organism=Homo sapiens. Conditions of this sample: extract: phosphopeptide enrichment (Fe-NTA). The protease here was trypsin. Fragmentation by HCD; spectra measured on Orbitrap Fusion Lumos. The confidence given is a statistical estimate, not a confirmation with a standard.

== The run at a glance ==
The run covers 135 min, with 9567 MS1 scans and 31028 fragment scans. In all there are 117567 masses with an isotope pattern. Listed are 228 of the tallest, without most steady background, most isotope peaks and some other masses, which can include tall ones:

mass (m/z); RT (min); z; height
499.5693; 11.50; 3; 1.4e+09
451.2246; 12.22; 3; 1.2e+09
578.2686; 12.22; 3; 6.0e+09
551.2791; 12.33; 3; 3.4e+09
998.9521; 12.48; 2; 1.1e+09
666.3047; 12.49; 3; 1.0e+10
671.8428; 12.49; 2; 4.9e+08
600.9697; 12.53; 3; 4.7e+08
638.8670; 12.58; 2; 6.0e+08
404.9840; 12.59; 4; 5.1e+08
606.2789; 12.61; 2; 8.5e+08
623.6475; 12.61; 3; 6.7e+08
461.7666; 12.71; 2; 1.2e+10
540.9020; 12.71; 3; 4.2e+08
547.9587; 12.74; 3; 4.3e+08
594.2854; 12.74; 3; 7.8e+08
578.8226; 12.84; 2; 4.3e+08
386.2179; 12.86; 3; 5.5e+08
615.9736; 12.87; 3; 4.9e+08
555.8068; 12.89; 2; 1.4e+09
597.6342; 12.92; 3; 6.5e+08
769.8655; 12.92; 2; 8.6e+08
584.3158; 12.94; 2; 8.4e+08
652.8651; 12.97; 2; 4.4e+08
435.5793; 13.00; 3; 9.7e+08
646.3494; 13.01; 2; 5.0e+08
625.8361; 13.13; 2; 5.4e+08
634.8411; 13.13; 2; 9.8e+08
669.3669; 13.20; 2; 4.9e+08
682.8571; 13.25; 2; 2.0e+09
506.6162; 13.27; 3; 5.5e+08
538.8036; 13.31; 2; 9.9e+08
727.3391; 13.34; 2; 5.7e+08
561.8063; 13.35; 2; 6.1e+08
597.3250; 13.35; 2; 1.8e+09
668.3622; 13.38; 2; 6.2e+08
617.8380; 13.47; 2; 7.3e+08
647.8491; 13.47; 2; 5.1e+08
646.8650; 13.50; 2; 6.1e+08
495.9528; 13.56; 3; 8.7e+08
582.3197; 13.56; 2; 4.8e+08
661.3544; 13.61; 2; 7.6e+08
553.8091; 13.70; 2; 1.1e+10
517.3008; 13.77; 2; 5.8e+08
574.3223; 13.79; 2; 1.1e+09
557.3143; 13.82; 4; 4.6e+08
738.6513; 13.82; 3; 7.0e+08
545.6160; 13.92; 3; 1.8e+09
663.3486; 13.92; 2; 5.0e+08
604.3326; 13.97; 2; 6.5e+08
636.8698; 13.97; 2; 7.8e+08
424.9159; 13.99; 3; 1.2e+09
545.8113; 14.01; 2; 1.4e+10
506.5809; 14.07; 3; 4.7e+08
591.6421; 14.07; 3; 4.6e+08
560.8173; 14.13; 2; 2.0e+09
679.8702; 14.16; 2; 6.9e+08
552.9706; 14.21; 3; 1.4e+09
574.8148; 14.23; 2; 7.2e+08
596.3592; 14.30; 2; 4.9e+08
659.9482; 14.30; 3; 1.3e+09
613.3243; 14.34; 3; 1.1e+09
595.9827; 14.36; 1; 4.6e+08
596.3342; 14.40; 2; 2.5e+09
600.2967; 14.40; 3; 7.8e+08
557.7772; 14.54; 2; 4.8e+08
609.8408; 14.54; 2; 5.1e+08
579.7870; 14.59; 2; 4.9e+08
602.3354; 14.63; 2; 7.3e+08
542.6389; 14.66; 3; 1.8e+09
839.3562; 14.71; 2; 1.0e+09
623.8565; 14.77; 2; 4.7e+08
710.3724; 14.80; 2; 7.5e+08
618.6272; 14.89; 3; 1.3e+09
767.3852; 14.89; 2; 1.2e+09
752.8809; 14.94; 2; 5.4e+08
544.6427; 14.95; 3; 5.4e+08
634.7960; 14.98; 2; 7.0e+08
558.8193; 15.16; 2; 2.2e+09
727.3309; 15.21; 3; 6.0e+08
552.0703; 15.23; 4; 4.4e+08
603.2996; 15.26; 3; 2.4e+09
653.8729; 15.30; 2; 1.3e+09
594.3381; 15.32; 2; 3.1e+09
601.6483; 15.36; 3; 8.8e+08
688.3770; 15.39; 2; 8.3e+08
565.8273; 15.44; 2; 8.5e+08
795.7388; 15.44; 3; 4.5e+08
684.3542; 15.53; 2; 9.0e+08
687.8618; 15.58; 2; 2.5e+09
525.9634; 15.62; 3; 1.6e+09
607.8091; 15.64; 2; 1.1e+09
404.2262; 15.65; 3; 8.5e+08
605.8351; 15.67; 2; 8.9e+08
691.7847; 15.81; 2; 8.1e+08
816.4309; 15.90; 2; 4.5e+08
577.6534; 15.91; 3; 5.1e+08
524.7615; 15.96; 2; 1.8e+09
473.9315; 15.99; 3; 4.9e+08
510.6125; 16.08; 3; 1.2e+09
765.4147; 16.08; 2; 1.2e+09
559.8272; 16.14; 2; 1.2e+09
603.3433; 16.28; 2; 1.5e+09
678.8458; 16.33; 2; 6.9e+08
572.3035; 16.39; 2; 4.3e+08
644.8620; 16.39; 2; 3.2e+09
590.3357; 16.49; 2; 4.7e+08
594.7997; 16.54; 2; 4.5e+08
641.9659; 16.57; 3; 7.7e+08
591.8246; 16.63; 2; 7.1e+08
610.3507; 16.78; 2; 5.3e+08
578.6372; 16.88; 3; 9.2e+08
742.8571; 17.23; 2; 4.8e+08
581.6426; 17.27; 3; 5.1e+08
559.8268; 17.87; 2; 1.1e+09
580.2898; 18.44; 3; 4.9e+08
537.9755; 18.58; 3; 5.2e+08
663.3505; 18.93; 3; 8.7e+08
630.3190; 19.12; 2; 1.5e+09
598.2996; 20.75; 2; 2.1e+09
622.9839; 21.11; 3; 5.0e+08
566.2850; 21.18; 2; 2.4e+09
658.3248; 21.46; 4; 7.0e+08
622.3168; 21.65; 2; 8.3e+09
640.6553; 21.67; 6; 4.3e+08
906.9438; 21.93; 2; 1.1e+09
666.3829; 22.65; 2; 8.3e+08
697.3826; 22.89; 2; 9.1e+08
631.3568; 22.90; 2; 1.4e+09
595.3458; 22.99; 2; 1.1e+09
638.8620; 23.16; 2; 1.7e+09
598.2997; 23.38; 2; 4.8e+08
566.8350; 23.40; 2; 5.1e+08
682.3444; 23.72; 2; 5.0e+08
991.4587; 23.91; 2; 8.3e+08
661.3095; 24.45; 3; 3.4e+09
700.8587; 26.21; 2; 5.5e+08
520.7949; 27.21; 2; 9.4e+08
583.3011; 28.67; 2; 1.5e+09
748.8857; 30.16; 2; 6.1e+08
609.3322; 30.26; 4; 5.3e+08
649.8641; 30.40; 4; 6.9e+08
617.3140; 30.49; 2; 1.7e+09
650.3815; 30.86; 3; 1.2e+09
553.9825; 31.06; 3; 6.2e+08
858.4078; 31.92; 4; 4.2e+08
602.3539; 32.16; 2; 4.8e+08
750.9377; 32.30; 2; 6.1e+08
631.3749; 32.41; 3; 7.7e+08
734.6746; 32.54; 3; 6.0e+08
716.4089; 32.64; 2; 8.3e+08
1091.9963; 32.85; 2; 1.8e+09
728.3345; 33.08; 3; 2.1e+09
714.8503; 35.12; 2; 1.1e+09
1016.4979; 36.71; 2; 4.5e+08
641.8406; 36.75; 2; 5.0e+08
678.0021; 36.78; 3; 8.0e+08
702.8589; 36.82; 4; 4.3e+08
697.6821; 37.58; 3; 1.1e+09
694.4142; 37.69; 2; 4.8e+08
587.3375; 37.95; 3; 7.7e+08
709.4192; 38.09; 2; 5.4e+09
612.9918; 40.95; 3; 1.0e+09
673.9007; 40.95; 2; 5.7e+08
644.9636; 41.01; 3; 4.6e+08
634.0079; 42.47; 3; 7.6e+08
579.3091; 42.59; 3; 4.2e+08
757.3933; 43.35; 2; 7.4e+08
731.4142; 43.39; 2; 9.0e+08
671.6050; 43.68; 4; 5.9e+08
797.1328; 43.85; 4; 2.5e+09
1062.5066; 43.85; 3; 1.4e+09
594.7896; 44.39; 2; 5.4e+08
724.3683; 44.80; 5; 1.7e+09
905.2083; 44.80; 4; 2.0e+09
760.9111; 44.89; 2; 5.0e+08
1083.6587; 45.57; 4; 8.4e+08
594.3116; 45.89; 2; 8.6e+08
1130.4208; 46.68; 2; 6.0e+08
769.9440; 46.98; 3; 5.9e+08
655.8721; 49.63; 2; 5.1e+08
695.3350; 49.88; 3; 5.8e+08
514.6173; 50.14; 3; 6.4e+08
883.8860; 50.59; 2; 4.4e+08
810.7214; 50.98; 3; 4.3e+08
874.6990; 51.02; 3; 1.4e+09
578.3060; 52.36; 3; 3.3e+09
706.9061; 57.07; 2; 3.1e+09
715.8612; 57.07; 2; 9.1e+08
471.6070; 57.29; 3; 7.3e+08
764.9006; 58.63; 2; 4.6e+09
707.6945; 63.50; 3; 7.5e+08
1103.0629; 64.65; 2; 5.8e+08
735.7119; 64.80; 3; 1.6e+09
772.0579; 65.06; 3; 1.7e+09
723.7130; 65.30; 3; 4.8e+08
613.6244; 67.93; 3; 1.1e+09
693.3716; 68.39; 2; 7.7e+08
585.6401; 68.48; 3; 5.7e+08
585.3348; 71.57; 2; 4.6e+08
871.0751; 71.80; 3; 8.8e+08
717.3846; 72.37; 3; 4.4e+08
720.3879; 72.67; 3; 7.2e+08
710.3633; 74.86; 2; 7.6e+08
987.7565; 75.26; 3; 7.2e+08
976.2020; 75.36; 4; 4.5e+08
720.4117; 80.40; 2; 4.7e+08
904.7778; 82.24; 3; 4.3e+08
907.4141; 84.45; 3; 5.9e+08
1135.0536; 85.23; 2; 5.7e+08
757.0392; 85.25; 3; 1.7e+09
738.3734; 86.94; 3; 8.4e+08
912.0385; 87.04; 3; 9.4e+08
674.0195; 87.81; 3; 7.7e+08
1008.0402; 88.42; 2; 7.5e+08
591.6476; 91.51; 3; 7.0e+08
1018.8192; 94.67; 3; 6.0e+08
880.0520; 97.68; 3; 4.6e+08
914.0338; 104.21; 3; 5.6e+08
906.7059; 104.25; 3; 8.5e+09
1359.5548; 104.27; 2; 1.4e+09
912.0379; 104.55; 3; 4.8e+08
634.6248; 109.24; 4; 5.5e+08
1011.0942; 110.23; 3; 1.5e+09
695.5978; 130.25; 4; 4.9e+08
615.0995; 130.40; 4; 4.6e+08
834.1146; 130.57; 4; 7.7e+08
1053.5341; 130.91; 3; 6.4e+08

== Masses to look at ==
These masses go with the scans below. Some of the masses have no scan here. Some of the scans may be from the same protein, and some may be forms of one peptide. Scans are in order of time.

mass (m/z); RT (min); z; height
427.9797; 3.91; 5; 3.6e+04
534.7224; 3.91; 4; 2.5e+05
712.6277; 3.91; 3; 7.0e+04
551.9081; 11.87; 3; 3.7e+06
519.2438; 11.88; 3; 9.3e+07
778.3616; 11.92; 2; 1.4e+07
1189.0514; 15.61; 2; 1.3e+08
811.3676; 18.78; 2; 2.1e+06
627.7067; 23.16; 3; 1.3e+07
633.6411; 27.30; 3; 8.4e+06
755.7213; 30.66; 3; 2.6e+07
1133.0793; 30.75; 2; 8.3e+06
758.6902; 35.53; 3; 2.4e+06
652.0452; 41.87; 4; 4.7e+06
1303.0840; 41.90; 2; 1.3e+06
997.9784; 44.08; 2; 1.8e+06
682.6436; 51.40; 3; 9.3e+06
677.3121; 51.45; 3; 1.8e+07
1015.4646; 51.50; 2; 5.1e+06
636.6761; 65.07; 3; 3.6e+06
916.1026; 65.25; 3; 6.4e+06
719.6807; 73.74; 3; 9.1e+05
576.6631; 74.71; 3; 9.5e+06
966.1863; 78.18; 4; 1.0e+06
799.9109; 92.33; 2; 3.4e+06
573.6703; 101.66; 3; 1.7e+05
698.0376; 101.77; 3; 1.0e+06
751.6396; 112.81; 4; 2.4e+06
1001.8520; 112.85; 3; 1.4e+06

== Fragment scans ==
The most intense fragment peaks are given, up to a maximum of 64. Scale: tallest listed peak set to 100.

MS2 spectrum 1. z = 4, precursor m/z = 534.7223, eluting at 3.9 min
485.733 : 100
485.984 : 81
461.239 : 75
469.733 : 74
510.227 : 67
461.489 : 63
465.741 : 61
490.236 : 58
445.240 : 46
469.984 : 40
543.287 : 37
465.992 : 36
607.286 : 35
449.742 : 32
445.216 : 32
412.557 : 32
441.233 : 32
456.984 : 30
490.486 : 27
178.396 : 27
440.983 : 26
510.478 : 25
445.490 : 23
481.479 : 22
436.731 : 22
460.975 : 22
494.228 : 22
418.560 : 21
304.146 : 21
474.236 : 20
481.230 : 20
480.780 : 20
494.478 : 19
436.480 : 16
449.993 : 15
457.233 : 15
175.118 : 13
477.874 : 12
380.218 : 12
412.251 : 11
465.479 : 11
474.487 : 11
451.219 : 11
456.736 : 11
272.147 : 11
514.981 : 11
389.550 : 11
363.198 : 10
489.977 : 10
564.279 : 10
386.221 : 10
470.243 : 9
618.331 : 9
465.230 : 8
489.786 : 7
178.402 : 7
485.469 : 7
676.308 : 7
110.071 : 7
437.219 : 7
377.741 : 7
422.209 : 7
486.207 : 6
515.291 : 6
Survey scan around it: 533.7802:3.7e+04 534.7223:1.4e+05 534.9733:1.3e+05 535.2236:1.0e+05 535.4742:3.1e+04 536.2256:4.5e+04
Annotation:
ion	m/z
y1 +R	175.12
y3 +ST	363.20
y4 +M[Oxidation]	510.23
y5 +P	607.29
y5^2	304.15
b3^2 +[TMTpro]-RRH	377.74
b4^2 +S[Phospho]	461.24
y5-CH4SO	543.29
y5-CH4SO^2	272.15
y6-H3PO4	676.31
b4-H3PO4^2	412.25
b5-H3PO4^2	480.78
b6-H3PO4^2	564.28
imm. H	110.07
Best candidate: [TMTpro]-RRHS[Phospho]HS[Phospho]HS[Phospho]PM[Oxidation]STR
Conf.: good

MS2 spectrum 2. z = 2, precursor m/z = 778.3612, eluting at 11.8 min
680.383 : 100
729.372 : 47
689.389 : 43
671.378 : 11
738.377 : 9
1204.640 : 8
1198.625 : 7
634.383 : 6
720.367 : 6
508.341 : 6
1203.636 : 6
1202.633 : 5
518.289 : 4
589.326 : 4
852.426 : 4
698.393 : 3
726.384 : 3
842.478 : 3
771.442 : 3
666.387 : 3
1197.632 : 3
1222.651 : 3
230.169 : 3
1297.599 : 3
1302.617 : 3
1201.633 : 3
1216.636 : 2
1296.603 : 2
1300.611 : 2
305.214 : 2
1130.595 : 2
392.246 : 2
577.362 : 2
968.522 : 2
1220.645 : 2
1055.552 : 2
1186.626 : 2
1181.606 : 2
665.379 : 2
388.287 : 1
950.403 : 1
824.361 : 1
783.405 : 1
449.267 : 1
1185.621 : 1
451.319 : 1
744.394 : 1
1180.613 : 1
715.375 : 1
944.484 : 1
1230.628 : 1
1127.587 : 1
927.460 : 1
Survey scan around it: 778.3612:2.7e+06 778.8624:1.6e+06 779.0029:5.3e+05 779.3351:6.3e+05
Annotation:
ion	m/z
y1 +K[TMTpro]	451.32
y2 +G	508.34
b1 +[TMTpro]-S	392.25
b2 +G	449.27
b5 +S[Phospho]AH	824.36
y3-H3PO4	577.36
y4-H3PO4	634.38
y5-H3PO4	771.44
y6-H3PO4	842.48
b3-H3PO4	518.29
b4-H3PO4	589.33
b5-H3PO4	726.38
b6-H3PO4	783.41
b7-H3PO4	950.40
precursor-H3PO4^2	729.37
whole tag	305.21
Best candidate: [TMTpro]-SGS[Phospho]AHGS[Phospho]GK[TMTpro]
Conf.: firm

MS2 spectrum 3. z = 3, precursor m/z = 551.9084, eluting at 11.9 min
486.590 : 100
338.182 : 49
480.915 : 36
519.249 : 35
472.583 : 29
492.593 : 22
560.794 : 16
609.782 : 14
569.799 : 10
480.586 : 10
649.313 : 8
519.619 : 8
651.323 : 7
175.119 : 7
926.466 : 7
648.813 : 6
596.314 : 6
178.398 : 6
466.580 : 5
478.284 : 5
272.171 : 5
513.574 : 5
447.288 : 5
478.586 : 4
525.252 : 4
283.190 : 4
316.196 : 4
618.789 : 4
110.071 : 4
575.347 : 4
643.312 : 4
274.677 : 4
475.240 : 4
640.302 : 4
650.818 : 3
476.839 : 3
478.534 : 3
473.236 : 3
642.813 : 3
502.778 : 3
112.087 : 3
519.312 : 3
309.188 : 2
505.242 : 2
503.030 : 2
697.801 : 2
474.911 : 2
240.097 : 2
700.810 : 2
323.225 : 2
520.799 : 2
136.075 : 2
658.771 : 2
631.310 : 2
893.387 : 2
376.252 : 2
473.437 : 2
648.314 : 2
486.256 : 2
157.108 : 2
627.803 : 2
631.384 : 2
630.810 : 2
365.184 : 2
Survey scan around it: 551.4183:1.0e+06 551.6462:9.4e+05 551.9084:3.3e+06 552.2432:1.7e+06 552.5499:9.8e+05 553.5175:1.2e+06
Annotation:
ion	m/z
y1 +R	175.12
y2 +Y	338.18
b2^2 +[TMTpro]-SR	274.68
b7^2	658.77
y1-H2O	157.11
b3-H3PO4^2	309.19
b7-H3PO4^2	609.78
precursor-H3PO4^3	519.25
imm. R-NH3	112.09
imm. Y	136.08
Best candidate: [TMTpro]-SRS[Phospho]YS[Phospho]RDYR
Conf.: speculative
Runners-up: [TMTpro]-S[Phospho]RSYS[Phospho]RDYR (speculative); [TMTpro]-SRS[Phospho]Y[Phospho]SRDYR (speculative); [TMTpro]-S[Phospho]RSY[Phospho]SRDYR (speculative)

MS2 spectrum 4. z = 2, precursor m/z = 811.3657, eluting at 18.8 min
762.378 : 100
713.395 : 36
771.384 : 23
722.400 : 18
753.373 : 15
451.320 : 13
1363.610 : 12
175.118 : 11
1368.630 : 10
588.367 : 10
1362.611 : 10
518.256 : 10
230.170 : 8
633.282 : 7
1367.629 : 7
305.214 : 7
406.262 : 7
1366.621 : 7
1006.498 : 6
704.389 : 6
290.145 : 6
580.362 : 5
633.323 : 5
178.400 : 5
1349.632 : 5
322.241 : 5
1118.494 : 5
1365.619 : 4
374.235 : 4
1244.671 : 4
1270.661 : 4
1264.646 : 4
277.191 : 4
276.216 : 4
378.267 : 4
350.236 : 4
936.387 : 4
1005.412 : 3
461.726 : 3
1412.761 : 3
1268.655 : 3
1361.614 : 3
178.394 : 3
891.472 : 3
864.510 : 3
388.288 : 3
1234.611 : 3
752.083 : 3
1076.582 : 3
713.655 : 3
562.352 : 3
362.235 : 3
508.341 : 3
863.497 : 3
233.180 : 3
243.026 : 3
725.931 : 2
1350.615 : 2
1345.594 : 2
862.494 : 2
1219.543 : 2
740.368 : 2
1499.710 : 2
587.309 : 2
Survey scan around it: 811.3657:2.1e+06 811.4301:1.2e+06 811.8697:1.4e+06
Annotation:
ion	m/z
y1 +R	175.12
y2 +D	290.15
y4 +VE	518.26
y5 +D	633.28
y8 +TSD	936.39
b1 +[TMTpro]-T	406.26
y9-H3PO4	1005.41
y10-H3PO4	1118.49
b3-H3PO4	588.37
b6-H3PO4	891.47
b7-H3PO4	1006.50
b9-H3PO4	1234.61
b10-H3PO4	1349.63
a1	378.27
precursor-H3PO4^2	762.38
whole tag	305.21
Best candidate: [TMTpro]-TLS[Phospho]TSDDVEDR
Conf.: firm

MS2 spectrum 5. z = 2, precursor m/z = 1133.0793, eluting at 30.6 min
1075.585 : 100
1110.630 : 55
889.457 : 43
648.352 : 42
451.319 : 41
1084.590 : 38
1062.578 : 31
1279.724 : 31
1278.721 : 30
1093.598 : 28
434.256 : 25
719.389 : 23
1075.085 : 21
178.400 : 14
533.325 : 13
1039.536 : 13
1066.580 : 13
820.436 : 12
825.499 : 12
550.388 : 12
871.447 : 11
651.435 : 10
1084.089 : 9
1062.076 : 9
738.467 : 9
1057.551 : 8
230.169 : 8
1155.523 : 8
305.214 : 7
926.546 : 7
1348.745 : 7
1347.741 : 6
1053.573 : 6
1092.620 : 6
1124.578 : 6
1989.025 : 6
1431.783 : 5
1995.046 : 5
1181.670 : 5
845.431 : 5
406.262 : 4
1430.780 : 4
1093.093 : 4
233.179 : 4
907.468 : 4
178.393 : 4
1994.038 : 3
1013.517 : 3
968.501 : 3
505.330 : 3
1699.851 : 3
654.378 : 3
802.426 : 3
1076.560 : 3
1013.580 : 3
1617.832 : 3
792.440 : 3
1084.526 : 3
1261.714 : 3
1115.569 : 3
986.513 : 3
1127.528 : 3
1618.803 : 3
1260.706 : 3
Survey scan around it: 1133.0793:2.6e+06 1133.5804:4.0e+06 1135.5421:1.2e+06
Annotation:
ion	m/z
y1 +K[TMTpro]	451.32
y2 +V	550.39
y3 +T	651.44
y4 +S	738.47
y5 +S	825.50
y6 +T	926.55
y7 +S	1013.58
y8 +P	1110.63
y9 +A	1181.67
y10 +P	1278.72
b1 +[TMTpro]-E	434.26
b2 +V	533.33
b3 +D	648.35
b4 +A	719.39
b5 +T	820.44
b8 +S[Phospho]PA	1155.52
y8-H2O	1092.62
y8-NH3	1093.60
y10-H2O	1260.71
y11-H3PO4	1347.74
b5-H2O	802.43
b6-H3PO4	889.46
b7-H3PO4	986.51
b8-H3PO4	1057.55
a1	406.26
a2	505.33
a5	792.44
a8	1127.53
precursor-H3PO4^2	1084.09
whole tag	305.21
y10-H2O M+1	1261.71
y10 M+1	1279.72
y11-H3PO4 M+1	1348.75
Best candidate: [TMTpro]-EVDATS[Phospho]PAPSTSSTVK[TMTpro]
Conf.: firm

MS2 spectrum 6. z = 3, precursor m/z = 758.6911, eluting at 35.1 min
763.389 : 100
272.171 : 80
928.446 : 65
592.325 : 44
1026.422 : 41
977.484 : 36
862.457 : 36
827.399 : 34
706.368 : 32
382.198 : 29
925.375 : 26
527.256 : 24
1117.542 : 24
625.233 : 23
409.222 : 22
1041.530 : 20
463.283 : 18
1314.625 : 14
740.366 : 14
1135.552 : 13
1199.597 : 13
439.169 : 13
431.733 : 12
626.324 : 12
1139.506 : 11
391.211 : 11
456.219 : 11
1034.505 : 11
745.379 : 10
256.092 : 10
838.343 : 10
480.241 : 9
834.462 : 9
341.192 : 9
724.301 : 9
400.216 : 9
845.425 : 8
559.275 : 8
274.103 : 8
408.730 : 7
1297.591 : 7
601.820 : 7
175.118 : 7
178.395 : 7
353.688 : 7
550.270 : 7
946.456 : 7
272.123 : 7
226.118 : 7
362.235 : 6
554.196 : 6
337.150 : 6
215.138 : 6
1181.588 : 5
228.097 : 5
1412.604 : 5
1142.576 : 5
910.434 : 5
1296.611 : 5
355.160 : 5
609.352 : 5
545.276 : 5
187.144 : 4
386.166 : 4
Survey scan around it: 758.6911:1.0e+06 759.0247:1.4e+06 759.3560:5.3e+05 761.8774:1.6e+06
Annotation:
ion	m/z
y1 +R	175.12
y2 +P	272.17
y3 +S[Phospho]	439.17
y4 +D	554.20
y5 +A	625.23
y6 +V	724.30
y7 +N	838.34
y8 +S	925.38
y9 +T	1026.42
y10 +L	1139.51
b1 +[TMTpro]-G	362.24
b2 +T	463.28
b3 +E	592.33
b4 +N	706.37
b5 +G	763.39
b6 +V	862.46
y3-H3PO4	341.19
y4-H3PO4	456.22
y5-H3PO4	527.26
y6-H3PO4	626.32
y7-H3PO4	740.37
y8-H3PO4	827.40
y9-H3PO4	928.45
y10-H3PO4	1041.53
y11-H3PO4	1142.58
y12-H3PO4	1199.60
b5-H2O	745.38
b6-NH3	845.43
b9-NH3	1117.54
a6	834.46
TL-CO internal	187.14
TL internal	215.14
Best candidate: [TMTpro]-GTENGVNGTLTSNVADS[Phospho]PR picked at isotope +1
Conf.: good

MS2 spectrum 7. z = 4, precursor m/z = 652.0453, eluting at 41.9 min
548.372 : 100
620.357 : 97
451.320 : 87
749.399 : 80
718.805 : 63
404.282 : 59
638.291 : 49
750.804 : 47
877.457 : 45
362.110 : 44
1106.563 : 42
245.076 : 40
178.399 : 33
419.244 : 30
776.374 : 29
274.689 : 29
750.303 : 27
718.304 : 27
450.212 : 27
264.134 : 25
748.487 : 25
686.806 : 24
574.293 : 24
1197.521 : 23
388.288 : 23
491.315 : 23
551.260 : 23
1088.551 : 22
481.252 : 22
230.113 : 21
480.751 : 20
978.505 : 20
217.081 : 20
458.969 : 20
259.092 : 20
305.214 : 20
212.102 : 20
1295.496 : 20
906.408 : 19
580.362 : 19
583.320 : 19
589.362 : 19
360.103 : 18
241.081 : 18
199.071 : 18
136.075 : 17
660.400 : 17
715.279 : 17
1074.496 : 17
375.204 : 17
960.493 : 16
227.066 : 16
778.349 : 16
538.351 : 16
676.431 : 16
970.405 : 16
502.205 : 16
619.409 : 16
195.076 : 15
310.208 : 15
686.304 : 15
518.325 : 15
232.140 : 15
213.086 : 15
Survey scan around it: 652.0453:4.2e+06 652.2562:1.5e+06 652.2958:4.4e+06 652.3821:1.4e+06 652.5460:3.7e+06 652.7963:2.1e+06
Annotation:
ion	m/z
y2 +GR	232.14
y4 +AM[Oxidation]	450.21
y5 +T	551.26
y6 +S	638.29
y10	970.41
y15^2	750.30
b1 +[TMTpro]-V	404.28
b2 +S	491.32
b3 +E	620.36
b4 +E	749.40
b5 +Q	877.46
b6 +T	978.51
b7 +Q	1106.56
y6-CH4SO	574.29
y8-CH4SO	778.35
y10-CH4SO	906.41
y12-CH4SO	1074.50
y15-CH4SO^2	718.30
b6-H2O	960.49
b7-H2O	1088.55
PPS[Phospho] internal	362.11
whole tag	305.21
y15^2 M+1	750.80
Best candidate: [TMTpro]-VSEEQTQPPS[Phospho]PAGAGM[Oxidation]STAM[Oxidation]GR
Conf.: firm

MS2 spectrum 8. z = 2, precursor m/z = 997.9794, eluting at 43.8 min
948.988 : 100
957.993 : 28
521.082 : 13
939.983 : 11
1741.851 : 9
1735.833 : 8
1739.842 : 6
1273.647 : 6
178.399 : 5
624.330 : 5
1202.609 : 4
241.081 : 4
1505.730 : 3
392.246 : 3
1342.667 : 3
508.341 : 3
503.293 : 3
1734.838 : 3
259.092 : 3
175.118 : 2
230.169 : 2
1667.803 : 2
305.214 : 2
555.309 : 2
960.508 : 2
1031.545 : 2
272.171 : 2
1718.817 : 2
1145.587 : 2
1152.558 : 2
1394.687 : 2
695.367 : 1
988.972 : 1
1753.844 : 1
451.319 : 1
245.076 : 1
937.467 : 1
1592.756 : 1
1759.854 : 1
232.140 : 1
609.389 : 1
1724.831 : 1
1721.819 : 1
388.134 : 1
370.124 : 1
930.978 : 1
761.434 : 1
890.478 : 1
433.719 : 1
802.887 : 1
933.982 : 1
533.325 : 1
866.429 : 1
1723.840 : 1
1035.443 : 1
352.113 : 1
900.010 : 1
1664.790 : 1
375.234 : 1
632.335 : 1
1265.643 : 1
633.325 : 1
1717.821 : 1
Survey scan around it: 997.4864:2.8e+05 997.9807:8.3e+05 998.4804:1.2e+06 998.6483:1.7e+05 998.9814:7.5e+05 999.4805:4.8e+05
Annotation:
ion	m/z
y1 +R	175.12
y3 +LS	375.23
y4 +Q	503.29
y5 +E	632.34
y8 +SQL	960.51
y9 +A	1031.55
y10 +N	1145.59
y11 +G	1202.61
y12 +A	1273.65
b1 +[TMTpro]-S	392.25
b2 +Y	555.31
b7	1035.44
y13-H3PO4	1342.67
y14-H3PO4	1505.73
b3-H3PO4	624.33
b4-H3PO4	695.37
b6-H3PO4	866.43
b7-H3PO4	937.47
b9-H3PO4	1152.56
b10-H3PO4	1265.64
b11-H3PO4	1394.69
precursor-H3PO4^2	948.99
precursor-H2O^2	988.97
whole tag	305.21
Best candidate: [TMTpro]-SYS[Phospho]AGNASQLEQLSR
Conf.: firm

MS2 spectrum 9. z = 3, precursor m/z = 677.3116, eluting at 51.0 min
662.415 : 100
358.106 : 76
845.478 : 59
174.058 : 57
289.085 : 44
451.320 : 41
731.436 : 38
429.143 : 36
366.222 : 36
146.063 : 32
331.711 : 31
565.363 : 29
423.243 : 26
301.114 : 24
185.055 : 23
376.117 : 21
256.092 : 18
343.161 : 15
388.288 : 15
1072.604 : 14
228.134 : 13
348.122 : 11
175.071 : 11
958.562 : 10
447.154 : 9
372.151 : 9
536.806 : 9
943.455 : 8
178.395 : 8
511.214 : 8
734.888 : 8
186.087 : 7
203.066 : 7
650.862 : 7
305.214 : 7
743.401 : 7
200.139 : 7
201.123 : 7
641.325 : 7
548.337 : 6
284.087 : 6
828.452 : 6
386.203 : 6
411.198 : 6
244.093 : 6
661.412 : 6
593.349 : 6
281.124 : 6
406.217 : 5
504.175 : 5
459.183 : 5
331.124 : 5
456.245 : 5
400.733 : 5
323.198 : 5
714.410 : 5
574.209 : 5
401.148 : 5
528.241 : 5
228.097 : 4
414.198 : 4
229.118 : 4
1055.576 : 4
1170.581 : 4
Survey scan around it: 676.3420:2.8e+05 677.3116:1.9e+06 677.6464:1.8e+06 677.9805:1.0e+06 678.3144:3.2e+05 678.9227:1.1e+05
Annotation:
ion	m/z
y1 +K[TMTpro]	451.32
y2 +N	565.36
y3 +P	662.42
y3^2	331.71
y5 +NS[Phospho]	943.46
y7 +NL	1170.58
b1 +[Acetyl]-M	174.06
b2 +D	289.09
b3 +S	376.12
b4 +A	447.15
b5 +G	504.18
y2-NH3	548.34
y3-NH3^2	323.20
y4-H3PO4	731.44
y4-H3PO4^2	366.22
y5-H3PO4	845.48
y5-H3PO4^2	423.24
y6-H3PO4	958.56
y7-H3PO4	1072.60
y7-H3PO4^2	536.81
y8-H3PO4^2	593.35
y9-H3PO4^2	650.86
y11-H3PO4^2	743.40
b3-H2O	358.11
b4-H2O	429.14
a1	146.06
a3	348.12
DS-CO internal	175.07
DS-H2O internal	185.06
GQ internal	186.09
IN-CO internal	200.14
DI-CO internal	201.12
DS internal	203.07
IN internal	228.13
DI internal	229.12
QD internal	244.09
GQD internal	301.11
DSAG internal	331.12
DIN internal	343.16
AGQD internal	372.15
GQDI internal	414.20
DINL internal	456.25
whole tag	305.21
Best candidate: [Acetyl]-MDSAGQDINLNS[Phospho]PNK[TMTpro]
Conf.: firm

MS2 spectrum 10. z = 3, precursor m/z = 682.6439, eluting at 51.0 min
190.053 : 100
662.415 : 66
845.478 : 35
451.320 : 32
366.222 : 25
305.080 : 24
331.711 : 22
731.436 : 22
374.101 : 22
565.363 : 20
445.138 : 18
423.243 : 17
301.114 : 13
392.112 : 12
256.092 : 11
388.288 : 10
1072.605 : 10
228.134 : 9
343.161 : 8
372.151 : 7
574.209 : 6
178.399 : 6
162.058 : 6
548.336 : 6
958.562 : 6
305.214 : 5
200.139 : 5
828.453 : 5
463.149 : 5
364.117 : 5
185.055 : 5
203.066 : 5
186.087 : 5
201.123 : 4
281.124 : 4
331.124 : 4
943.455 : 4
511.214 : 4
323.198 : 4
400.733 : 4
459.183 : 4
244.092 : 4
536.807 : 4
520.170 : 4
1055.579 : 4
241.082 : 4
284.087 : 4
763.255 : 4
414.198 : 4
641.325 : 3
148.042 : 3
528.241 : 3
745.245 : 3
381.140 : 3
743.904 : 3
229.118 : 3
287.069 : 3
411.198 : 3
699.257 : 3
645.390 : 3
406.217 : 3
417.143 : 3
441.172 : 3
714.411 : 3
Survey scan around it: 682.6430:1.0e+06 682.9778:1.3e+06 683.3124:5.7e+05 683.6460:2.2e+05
Compared with scan 9, the neutral mass is about 16.00 Da heavier. Shared peaks include that scan's y1, y2, y3, y3^2 and y5. Shifted by that mass: that scan's b1 to 190.05, b2 to 305.08, b3 to 392.11, b4 to 463.15, b5 to 520.17.
Annotation:
ion	m/z
y1 +K[TMTpro]	451.32
y2 +N	565.36
y3 +P	662.42
y3^2	331.71
y5 +NS[Phospho]	943.46
b1 +[Acetyl]-M[Oxidation]	190.05
b2 +D	305.08
b3 +S	392.11
b4 +A	463.15
b5 +G	520.17
b7 +QD	763.26
y2-NH3	548.34
y3-NH3	645.39
y3-NH3^2	323.20
y4-H3PO4	731.44
y4-H3PO4^2	366.22
y5-H3PO4	845.48
y5-H3PO4^2	423.24
y6-H3PO4	958.56
y7-H3PO4	1072.61
y7-H3PO4^2	536.81
b2-CH4SO	241.08
b2-H2O	287.07
b3-H2O	374.10
b4-H2O	445.14
b7-CH4SO	699.26
b7-H2O	745.25
a1	162.06
a3	364.12
DS-H2O internal	185.06
GQ internal	186.09
IN-CO internal	200.14
DI-CO internal	201.12
DS internal	203.07
IN internal	228.13
DI internal	229.12
QD internal	244.09
GQD internal	301.11
DSAG internal	331.12
DIN internal	343.16
AGQD internal	372.15
GQDI internal	414.20
whole tag	305.21
Best candidate: [Acetyl]-M[Oxidation]DSAGQDINLNS[Phospho]PNK[TMTpro]
Conf.: firm

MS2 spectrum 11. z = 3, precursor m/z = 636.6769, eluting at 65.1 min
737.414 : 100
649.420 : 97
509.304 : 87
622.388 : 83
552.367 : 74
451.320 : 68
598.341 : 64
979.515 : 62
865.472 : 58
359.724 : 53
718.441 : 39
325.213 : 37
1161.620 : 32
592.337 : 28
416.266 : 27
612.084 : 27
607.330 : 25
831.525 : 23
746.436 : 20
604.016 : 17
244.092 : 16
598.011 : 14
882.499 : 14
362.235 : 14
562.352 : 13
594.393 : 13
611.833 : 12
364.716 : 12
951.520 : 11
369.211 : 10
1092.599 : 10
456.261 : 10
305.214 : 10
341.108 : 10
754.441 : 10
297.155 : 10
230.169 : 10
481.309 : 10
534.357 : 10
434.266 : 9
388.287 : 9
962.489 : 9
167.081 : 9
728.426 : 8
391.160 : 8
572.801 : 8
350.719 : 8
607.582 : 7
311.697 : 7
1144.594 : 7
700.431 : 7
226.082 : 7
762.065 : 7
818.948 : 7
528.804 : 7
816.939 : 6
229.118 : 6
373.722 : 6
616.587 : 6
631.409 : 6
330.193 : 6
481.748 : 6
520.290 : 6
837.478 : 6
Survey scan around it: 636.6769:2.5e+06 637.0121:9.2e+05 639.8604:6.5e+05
Annotation:
ion	m/z
y1 +K[TMTpro]	451.32
y2 +T	552.37
y3 +P	649.42
y3^2	325.21
b1 +[TMTpro]-G	362.24
b2 +F	509.30
b3 +I	622.39
b4 +D	737.41
b5 +Q	865.47
b6 +N	979.52
b7 +L	1092.60
y2-H2O	534.36
y3-H2O	631.41
y4-H3PO4	718.44
y4-H3PO4^2	359.72
y5-H3PO4	831.53
y5-H3PO4^2	416.27
b6-NH3	962.49
b8-H3PO4	1161.62
a2	481.31
a3	594.39
a5	837.48
a6	951.52
precursor-H3PO4^3	604.02
ID internal	229.12
DQ internal	244.09
whole tag	305.21
Best candidate: [TMTpro]-GFIDQNLS[Phospho]PTK[TMTpro]
Conf.: firm

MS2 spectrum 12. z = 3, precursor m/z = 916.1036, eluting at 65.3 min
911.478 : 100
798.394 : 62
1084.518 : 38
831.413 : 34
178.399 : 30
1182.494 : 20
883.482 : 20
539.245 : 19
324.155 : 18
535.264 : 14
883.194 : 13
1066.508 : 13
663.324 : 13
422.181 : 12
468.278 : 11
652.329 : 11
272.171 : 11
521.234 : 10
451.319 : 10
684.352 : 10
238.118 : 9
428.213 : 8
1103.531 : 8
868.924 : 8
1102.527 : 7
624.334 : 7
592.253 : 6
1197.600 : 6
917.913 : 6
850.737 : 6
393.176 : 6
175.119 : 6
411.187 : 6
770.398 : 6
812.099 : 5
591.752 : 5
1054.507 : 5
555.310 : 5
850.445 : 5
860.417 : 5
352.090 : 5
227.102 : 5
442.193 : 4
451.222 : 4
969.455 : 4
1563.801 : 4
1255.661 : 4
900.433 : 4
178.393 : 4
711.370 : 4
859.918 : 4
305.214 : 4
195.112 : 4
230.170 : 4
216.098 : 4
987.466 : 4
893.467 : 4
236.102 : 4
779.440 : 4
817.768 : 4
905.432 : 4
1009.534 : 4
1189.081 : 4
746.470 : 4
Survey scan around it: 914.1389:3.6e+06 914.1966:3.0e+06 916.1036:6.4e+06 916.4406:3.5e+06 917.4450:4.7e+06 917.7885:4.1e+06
Annotation:
ion	m/z
y1 +R	175.12
y3 +SC[Carbamidomethyl]	422.18
y4 +L	535.26
y5 +Q	663.32
y7 +PA	831.41
y10 +PSS[Phospho]	1182.49
y10^2	591.75
b1 +[TMTpro]-Y	468.28
b2 +S	555.31
b3 +E	684.35
b4 +N	798.39
b5 +L	911.48
y8-H3PO4	900.43
y9-H3PO4	987.47
y10-H3PO4	1084.52
y11-H3PO4	1197.60
b5-H2O	893.47
a4	770.40
a5	883.48
PP internal	195.11
SQ internal	216.10
PE internal	227.10
PPE internal	324.16
PSS[Phospho] internal	352.09
PPES internal	411.19
PESQ internal	442.19
PPESQ internal	539.25
PPESQL internal	652.33
whole tag	305.21
y10^2 M+1	592.25
Best candidate: [TMTpro]-YSENLPPESQLPSS[Phospho]PAQLSC[Carbamidomethyl]R picked at isotope +2
Conf.: good

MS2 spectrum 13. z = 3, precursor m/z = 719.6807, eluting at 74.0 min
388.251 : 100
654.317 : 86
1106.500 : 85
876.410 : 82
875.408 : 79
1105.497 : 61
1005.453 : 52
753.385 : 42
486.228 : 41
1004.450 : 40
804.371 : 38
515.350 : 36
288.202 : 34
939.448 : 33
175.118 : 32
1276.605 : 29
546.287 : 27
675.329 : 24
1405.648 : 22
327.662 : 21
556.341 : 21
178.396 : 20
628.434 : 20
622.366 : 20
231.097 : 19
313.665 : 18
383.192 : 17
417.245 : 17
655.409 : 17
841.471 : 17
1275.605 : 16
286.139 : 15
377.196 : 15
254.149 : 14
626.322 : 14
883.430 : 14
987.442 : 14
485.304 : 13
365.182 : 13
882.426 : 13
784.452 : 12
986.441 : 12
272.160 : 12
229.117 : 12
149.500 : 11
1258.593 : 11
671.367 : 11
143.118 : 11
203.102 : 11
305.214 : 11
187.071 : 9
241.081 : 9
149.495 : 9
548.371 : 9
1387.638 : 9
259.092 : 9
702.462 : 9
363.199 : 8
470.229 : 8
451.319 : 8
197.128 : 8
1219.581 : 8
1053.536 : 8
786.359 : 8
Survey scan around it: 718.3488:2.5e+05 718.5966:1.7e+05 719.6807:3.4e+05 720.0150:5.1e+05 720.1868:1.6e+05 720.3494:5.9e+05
Annotation:
ion	m/z
y1 +R	175.12
y2 +L	288.20
y3 +E	417.25
y4 +E	546.29
y5 +E	675.33
y6 +E	804.37
y7 +A	875.41
y8 +E	1004.45
y9 +T	1105.50
y11 +GL	1275.61
b1 +[TMTpro]-T[Phospho]	486.23
b3 +PA	654.32
b4 +V	753.39
b5 +E	882.43
b6 +G	939.45
y6-H2O	786.36
y8-H2O	986.44
b2-H3PO4	485.30
b3-H3PO4	556.34
b4-H3PO4	655.41
b5-H3PO4	784.45
b6-H3PO4	841.47
a3	626.32
EG internal	187.07
TE-CO internal	203.10
VE internal	229.12
TE internal	231.10
EE-H2O internal	241.08
GLT-H2O internal	254.15
EE internal	259.09
GLT internal	272.16
VEG internal	286.14
whole tag	305.21
y7 M+1	876.41
b5 M+1	883.43
y8-H2O M+1	987.44
Best candidate: [TMTpro]-T[Phospho]PAVEGLTEAEEEELR
Conf.: firm

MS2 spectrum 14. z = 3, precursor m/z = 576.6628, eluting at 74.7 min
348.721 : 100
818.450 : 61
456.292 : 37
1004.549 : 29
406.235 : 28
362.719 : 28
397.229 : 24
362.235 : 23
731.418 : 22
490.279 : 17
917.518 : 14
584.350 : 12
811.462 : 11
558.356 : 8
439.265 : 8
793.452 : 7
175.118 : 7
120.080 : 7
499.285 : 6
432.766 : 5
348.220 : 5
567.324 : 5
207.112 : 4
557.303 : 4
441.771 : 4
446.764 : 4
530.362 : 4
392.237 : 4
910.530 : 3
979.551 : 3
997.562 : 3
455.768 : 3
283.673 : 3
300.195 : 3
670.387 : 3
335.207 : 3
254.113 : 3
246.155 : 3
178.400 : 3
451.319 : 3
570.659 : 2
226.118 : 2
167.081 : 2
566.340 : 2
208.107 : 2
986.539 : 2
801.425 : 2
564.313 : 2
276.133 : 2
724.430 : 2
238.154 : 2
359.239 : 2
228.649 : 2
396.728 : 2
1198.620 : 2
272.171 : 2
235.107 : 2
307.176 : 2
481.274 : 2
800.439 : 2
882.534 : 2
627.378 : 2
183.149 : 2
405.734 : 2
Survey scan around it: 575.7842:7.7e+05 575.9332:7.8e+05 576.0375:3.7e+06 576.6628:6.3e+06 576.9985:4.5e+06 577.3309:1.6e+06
Annotation:
ion	m/z
y1 +R	175.12
y2 +A	246.16
y3 +L	359.24
y4 +P	456.29
y4^2	228.65
y5 +Q	584.35
y6 +F	731.42
y7 +S	818.45
y8 +V	917.52
y9 +S	1004.55
b1 +[TMTpro]-G	362.24
b3 +PV	558.36
b4 +S[Dehydrated]	627.38
b5 +P	724.43
b6 +S	811.46
b7 +V	910.53
b8 +S	997.56
y4-NH3	439.27
y5-NH3	567.32
y7-H2O	800.44
y7-NH3	801.43
y9-H2O	986.54
b6-H2O	793.45
b8-H2O	979.55
a3	530.36
a7	882.53
precursor-H2O^3	570.66
S[Dehydrated]P internal	167.08
SF-CO internal	207.11
QP internal	226.12
SF internal	235.11
S[Dehydrated]PS internal	254.11
FQ internal	276.13
imm. F	120.08
Best candidate: [TMTpro]-GPVS[Dehydrated]PSVSFQPLAR
Conf.: good

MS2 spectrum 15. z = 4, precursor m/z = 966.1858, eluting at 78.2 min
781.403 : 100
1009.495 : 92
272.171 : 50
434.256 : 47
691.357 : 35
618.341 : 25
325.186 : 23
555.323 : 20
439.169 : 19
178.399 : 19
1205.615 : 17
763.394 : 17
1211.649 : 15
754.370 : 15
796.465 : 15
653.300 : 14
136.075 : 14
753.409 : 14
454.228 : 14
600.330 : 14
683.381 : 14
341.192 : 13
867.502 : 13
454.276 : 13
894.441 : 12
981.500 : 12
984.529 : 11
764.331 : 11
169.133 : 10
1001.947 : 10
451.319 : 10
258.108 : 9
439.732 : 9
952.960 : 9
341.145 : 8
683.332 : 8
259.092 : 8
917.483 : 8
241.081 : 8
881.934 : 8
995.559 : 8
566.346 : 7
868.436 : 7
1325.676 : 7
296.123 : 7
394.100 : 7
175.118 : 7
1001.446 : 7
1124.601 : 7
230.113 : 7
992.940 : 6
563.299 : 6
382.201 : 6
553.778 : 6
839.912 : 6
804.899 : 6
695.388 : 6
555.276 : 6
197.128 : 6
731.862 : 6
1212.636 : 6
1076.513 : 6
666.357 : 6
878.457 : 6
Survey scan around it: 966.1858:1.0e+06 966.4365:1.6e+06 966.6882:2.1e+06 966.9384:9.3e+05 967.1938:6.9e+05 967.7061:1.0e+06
Annotation:
ion	m/z
y1 +R	175.12
y2 +P	272.17
y3 +S[Phospho]	439.17
y5 +TL	653.30
y7 +LQ	894.44
b1 +[TMTpro]-E	434.26
b3 +PS	618.34
b4 +Y	781.40
b5 +P	878.46
b6 +M	1009.50
b8 +PV	1205.62
y3-H3PO4	341.19
y4-H3PO4	454.28
y5-H3PO4	555.32
y6-H3PO4	683.38
y6-NH3	764.33
y7-H3PO4	796.47
y8-H3PO4	867.50
y9-H3PO4	995.56
y9-NH3	1076.51
y10-H3PO4	1124.60
y12-H3PO4	1325.68
y15-H3PO4^2	804.90
y18-H3PO4^2	1001.45
b3-H2O	600.33
b4-H2O	763.39
a4	753.41
a6	981.50
PV-CO internal	169.13
PV internal	197.13
TQ internal	230.11
QE internal	258.11
PVQ internal	325.19
PES[Phospho] internal	394.10
PVQE internal	454.23
PVQET internal	555.28
PVQETQ internal	683.33
imm. Y	136.08
y18-H3PO4^2 M+1	1001.95
Best candidate: [TMTpro]-EPSYPMPVQETQAPES[Phospho]PGENSEQALQTLS[Phospho]PR
Conf.: firm

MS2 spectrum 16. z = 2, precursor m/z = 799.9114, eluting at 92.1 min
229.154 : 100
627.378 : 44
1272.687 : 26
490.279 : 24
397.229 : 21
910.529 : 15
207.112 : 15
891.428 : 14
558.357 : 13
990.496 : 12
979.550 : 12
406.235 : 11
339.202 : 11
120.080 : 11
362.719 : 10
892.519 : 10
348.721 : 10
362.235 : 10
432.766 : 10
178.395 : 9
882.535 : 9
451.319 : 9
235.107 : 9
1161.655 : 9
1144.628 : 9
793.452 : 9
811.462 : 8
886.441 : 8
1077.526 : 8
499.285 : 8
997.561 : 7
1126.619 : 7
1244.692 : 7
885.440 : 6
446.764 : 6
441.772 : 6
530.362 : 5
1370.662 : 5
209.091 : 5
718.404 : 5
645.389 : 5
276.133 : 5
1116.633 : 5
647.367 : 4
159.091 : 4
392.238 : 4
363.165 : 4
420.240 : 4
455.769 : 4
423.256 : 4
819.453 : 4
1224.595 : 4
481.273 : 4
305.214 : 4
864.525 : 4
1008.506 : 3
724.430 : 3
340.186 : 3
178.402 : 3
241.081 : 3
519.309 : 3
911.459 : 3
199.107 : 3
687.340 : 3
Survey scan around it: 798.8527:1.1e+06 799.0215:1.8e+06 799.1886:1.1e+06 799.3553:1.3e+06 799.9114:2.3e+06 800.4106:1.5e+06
Annotation:
ion	m/z
y2 +PL	229.15
b1 +[TMTpro]-G	362.24
b3 +PV	558.36
b7	1008.51
b10 +SFQ	1370.66
y3-H2O	339.20
y3-NH3	340.19
b4-H3PO4	627.38
b5-H3PO4	724.43
b6-H3PO4	811.46
b6-H2O	891.43
b7-H3PO4	910.53
b7-H2O	990.50
b8-H3PO4	997.56
b8-H2O	1077.53
b9-H3PO4	1144.63
b9-H2O	1224.60
b10-H3PO4	1272.69
a3	530.36
SF-CO internal	207.11
SF internal	235.11
FQ internal	276.13
SFQ internal	363.17
imm. F	120.08
whole tag	305.21
Best candidate: [TMTpro]-GPVS[Phospho]PSVSFQPL
Conf.: firm

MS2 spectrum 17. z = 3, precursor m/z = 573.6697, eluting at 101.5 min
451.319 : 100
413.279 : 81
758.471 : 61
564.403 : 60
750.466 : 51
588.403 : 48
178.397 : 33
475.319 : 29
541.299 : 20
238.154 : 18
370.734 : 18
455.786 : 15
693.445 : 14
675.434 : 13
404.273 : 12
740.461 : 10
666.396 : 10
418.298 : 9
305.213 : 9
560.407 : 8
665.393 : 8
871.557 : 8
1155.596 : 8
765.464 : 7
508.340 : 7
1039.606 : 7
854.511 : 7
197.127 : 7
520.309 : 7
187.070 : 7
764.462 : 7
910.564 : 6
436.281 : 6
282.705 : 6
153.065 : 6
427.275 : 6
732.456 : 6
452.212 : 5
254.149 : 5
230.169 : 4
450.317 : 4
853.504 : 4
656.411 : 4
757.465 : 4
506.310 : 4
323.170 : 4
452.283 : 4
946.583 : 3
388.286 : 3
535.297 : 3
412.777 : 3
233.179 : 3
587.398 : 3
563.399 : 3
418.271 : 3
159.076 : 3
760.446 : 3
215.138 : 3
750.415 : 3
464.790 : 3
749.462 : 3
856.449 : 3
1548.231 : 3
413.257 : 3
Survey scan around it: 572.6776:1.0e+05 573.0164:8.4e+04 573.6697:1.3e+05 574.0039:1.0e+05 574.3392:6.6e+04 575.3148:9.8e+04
Annotation:
ion	m/z
y1 +K[TMTpro]	451.32
y2 +L	564.40
y2^2	282.71
y3 +E	693.45
y4 +G	750.47
b1 +[TMTpro]-L	418.30
b2 +G	475.32
b3 +L	588.40
b4 +S	675.43
b5 +T[Phospho]	856.45
b8 +LGE	1155.60
y4-H2O	732.46
y6-H3PO4	946.58
b5-H3PO4	758.47
b6-H3PO4	871.56
a3	560.41
GE-CO internal	159.08
GE internal	187.07
whole tag	305.21
Best candidate: [TMTpro]-LGLST[Phospho]LGELK[TMTpro]
Conf.: fair
Runners-up: [TMTpro]-LGLS[Phospho]TLGELK[TMTpro] (speculative)

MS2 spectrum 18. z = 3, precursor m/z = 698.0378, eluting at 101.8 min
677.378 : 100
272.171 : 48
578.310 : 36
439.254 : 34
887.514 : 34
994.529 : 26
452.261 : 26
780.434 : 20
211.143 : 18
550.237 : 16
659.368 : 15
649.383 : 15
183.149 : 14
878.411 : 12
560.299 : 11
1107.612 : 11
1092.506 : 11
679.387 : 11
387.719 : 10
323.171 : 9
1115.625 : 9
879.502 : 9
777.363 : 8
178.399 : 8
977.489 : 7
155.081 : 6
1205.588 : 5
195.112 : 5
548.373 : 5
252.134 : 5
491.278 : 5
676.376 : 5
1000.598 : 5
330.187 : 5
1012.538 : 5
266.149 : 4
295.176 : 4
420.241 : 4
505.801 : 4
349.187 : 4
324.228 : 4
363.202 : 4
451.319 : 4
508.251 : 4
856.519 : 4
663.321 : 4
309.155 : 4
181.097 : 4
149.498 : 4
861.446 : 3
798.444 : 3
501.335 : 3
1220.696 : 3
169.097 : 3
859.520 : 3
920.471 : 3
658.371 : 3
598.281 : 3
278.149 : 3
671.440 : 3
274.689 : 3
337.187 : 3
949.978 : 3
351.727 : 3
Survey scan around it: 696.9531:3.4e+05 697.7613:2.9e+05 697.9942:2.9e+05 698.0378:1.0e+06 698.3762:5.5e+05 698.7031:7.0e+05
Annotation:
ion	m/z
y2 +PR	272.17
y4 +PT[Phospho]	550.24
y5 +L	663.32
y6 +N	777.36
y7 +T	878.41
y9 +DV	1092.51
y10 +I	1205.59
b1 +[TMTpro]-D	420.24
b2 +A	491.28
b3 +S	578.31
b4 +V	677.38
b6 +PL	887.51
b7 +I	1000.60
b8 +D	1115.63
y4-H3PO4	452.26
y6-H3PO4	679.39
y7-H3PO4	780.43
y8-H3PO4	879.50
y9-H3PO4	994.53
y10-H3PO4	1107.61
y11-H3PO4	1220.70
b3-H2O	560.30
b4-H2O	659.37
a4	649.38
a6	859.52
PL-CO internal	183.15
PL internal	211.14
PLI internal	324.23
PLID internal	439.25
Best candidate: [TMTpro]-DASVPLIDVTNLPT[Phospho]PR
Conf.: firm

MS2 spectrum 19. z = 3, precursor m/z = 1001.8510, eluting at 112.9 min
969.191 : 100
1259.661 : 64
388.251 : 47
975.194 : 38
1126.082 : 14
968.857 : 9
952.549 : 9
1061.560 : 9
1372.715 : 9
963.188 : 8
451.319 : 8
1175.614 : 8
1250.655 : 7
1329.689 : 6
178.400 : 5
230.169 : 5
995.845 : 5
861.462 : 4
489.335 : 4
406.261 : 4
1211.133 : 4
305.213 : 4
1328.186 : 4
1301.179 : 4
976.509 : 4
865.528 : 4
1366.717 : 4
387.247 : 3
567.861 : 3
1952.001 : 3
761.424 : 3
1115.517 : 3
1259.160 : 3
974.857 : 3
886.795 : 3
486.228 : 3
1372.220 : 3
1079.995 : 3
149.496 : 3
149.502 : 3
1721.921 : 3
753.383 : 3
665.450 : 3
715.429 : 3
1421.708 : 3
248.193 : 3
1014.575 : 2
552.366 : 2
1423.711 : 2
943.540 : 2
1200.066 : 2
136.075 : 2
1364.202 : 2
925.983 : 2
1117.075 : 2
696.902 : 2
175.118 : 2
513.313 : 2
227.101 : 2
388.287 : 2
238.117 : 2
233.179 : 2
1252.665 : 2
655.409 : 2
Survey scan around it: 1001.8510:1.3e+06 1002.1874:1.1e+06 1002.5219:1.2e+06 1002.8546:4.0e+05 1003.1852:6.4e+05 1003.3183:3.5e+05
Compared with scan 13, the neutral mass is about 846.51 Da heavier. Recurring here: that scan's b1 and b4. Shifted by that mass: that scan's y7 to 1721.92 (y12 here), y9 to 1952.00 (y14 here).
Annotation:
ion	m/z
y1 +K[TMTpro]	451.32
y2 +T	552.37
y3 +L	665.45
y5 +AE	865.53
y7^2 +LR	567.86
y9^2 +EE	696.90
y10^2 +E	761.42
y12 +AE	1721.92
y12^2	861.46
y13^2 +E	925.98
y14 +T	1952.00
y14^2	976.51
y16^2 +GL	1061.56
y17^2 +E	1126.08
y18^2 +V	1175.61
y19^2 +A	1211.13
y20^2 +P	1259.66
b1 +[TMTpro]-T[Phospho]	486.23
b4 +PAV	753.38
y17-H2O^2	1117.08
y20-H2O^2	1250.66
b4-H3PO4	655.41
precursor-H3PO4^3	969.19
precursor-H2O^3	995.85
whole tag	305.21
Best candidate: [TMTpro]-T[Phospho]PAVEGLTEAEEEELRAELTK[TMTpro]
Conf.: firm

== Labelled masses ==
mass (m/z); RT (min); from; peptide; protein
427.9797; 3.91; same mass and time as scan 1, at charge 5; [TMTpro]-RRHS[Phospho]HS[Phospho]HS[Phospho]PM[Oxidation]STR; TRA2B
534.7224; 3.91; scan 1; [TMTpro]-RRHS[Phospho]HS[Phospho]HS[Phospho]PM[Oxidation]STR; TRA2B
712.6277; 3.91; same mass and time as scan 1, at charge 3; [TMTpro]-RRHS[Phospho]HS[Phospho]HS[Phospho]PM[Oxidation]STR; TRA2B
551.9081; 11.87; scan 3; [TMTpro]-SRS[Phospho]YS[Phospho]RDYR (site uncertain); TRA2B
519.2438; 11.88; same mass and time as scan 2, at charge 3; [TMTpro]-SGS[Phospho]AHGS[Phospho]GK[TMTpro]; TRA2B
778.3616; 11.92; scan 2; [TMTpro]-SGS[Phospho]AHGS[Phospho]GK[TMTpro]; TRA2B
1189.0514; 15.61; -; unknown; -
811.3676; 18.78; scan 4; [TMTpro]-TLS[Phospho]TSDDVEDR; EXOC4
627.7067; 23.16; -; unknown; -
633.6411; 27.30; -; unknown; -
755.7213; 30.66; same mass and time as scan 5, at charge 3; [TMTpro]-EVDATS[Phospho]PAPSTSSTVK[TMTpro]; IFI16
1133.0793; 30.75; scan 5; [TMTpro]-EVDATS[Phospho]PAPSTSSTVK[TMTpro]; IFI16
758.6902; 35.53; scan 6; [TMTpro]-GTENGVNGTLTSNVADS[Phospho]PR picked at isotope +1; TRAM1
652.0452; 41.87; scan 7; [TMTpro]-VSEEQTQPPS[Phospho]PAGAGM[Oxidation]STAM[Oxidation]GR; IFI16
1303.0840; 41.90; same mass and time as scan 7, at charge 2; [TMTpro]-VSEEQTQPPS[Phospho]PAGAGM[Oxidation]STAM[Oxidation]GR; IFI16
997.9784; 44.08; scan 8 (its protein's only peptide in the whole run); [TMTpro]-SYS[Phospho]AGNASQLEQLSR; KANK1 (rests on one peptide)
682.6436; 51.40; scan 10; [Acetyl]-M[Oxidation]DSAGQDINLNS[Phospho]PNK[TMTpro]; TPD52L2
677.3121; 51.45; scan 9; [Acetyl]-MDSAGQDINLNS[Phospho]PNK[TMTpro]; TPD52L2
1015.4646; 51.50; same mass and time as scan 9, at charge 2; [Acetyl]-MDSAGQDINLNS[Phospho]PNK[TMTpro]; TPD52L2
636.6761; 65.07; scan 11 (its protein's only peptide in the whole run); [TMTpro]-GFIDQNLS[Phospho]PTK[TMTpro]; TFDP2 (rests on one peptide)
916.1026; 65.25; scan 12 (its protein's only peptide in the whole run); [TMTpro]-YSENLPPESQLPSS[Phospho]PAQLSC[Carbamidomethyl]R picked at isotope +2; MCPH1 (rests on one peptide)
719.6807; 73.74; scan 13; [TMTpro]-T[Phospho]PAVEGLTEAEEEELR; TPD52L2
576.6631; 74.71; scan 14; [TMTpro]-GPVS[Dehydrated]PSVSFQPLAR; MAVS
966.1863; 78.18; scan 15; [TMTpro]-EPSYPMPVQETQAPES[Phospho]PGENSEQALQTLS[Phospho]PR; MAVS
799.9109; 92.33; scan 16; [TMTpro]-GPVS[Phospho]PSVSFQPL; MAVS
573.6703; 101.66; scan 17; [TMTpro]-LGLST[Phospho]LGELK[TMTpro] (site uncertain); TPD52L2
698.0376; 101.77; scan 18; [TMTpro]-DASVPLIDVTNLPT[Phospho]PR; EXOC4
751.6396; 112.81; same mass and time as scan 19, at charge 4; [TMTpro]-T[Phospho]PAVEGLTEAEEEELRAELTK[TMTpro]; TPD52L2
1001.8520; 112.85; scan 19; [TMTpro]-T[Phospho]PAVEGLTEAEEEELRAELTK[TMTpro]; TPD52L2

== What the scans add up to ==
- Scans 1, 2 and 3: 3 peptides of Transformer-2 protein homolog beta (TRA2B, P62995). These scans cover residues 20-28 and 83-104 of its 288 residues.
- Scans 4 and 18: 2 peptides of Exocyst complex component 4 (EXOC4, Q96A65). These scans cover residues 30-40 and 224-239 of its 974 residues.
- Scans 5 and 7: 2 peptides of Gamma-interferon-inducible protein 16 (IFI16, Q16666). These scans cover residues 101-116 and 144-165 of its 785 residues.
- Scans 9, 10, 13, 17 and 19: 4 peptides of Tumor protein D54 (TPD52L2, O43399). These scans cover residues 1-15, 35-55 and 81-90 of its 206 residues.
- Scans 14, 15 and 16: 3 peptides of Mitochondrial antiviral-signaling protein (MAVS, Q7Z434). These scans cover residues 137-167 and 219-232 of its 540 residues.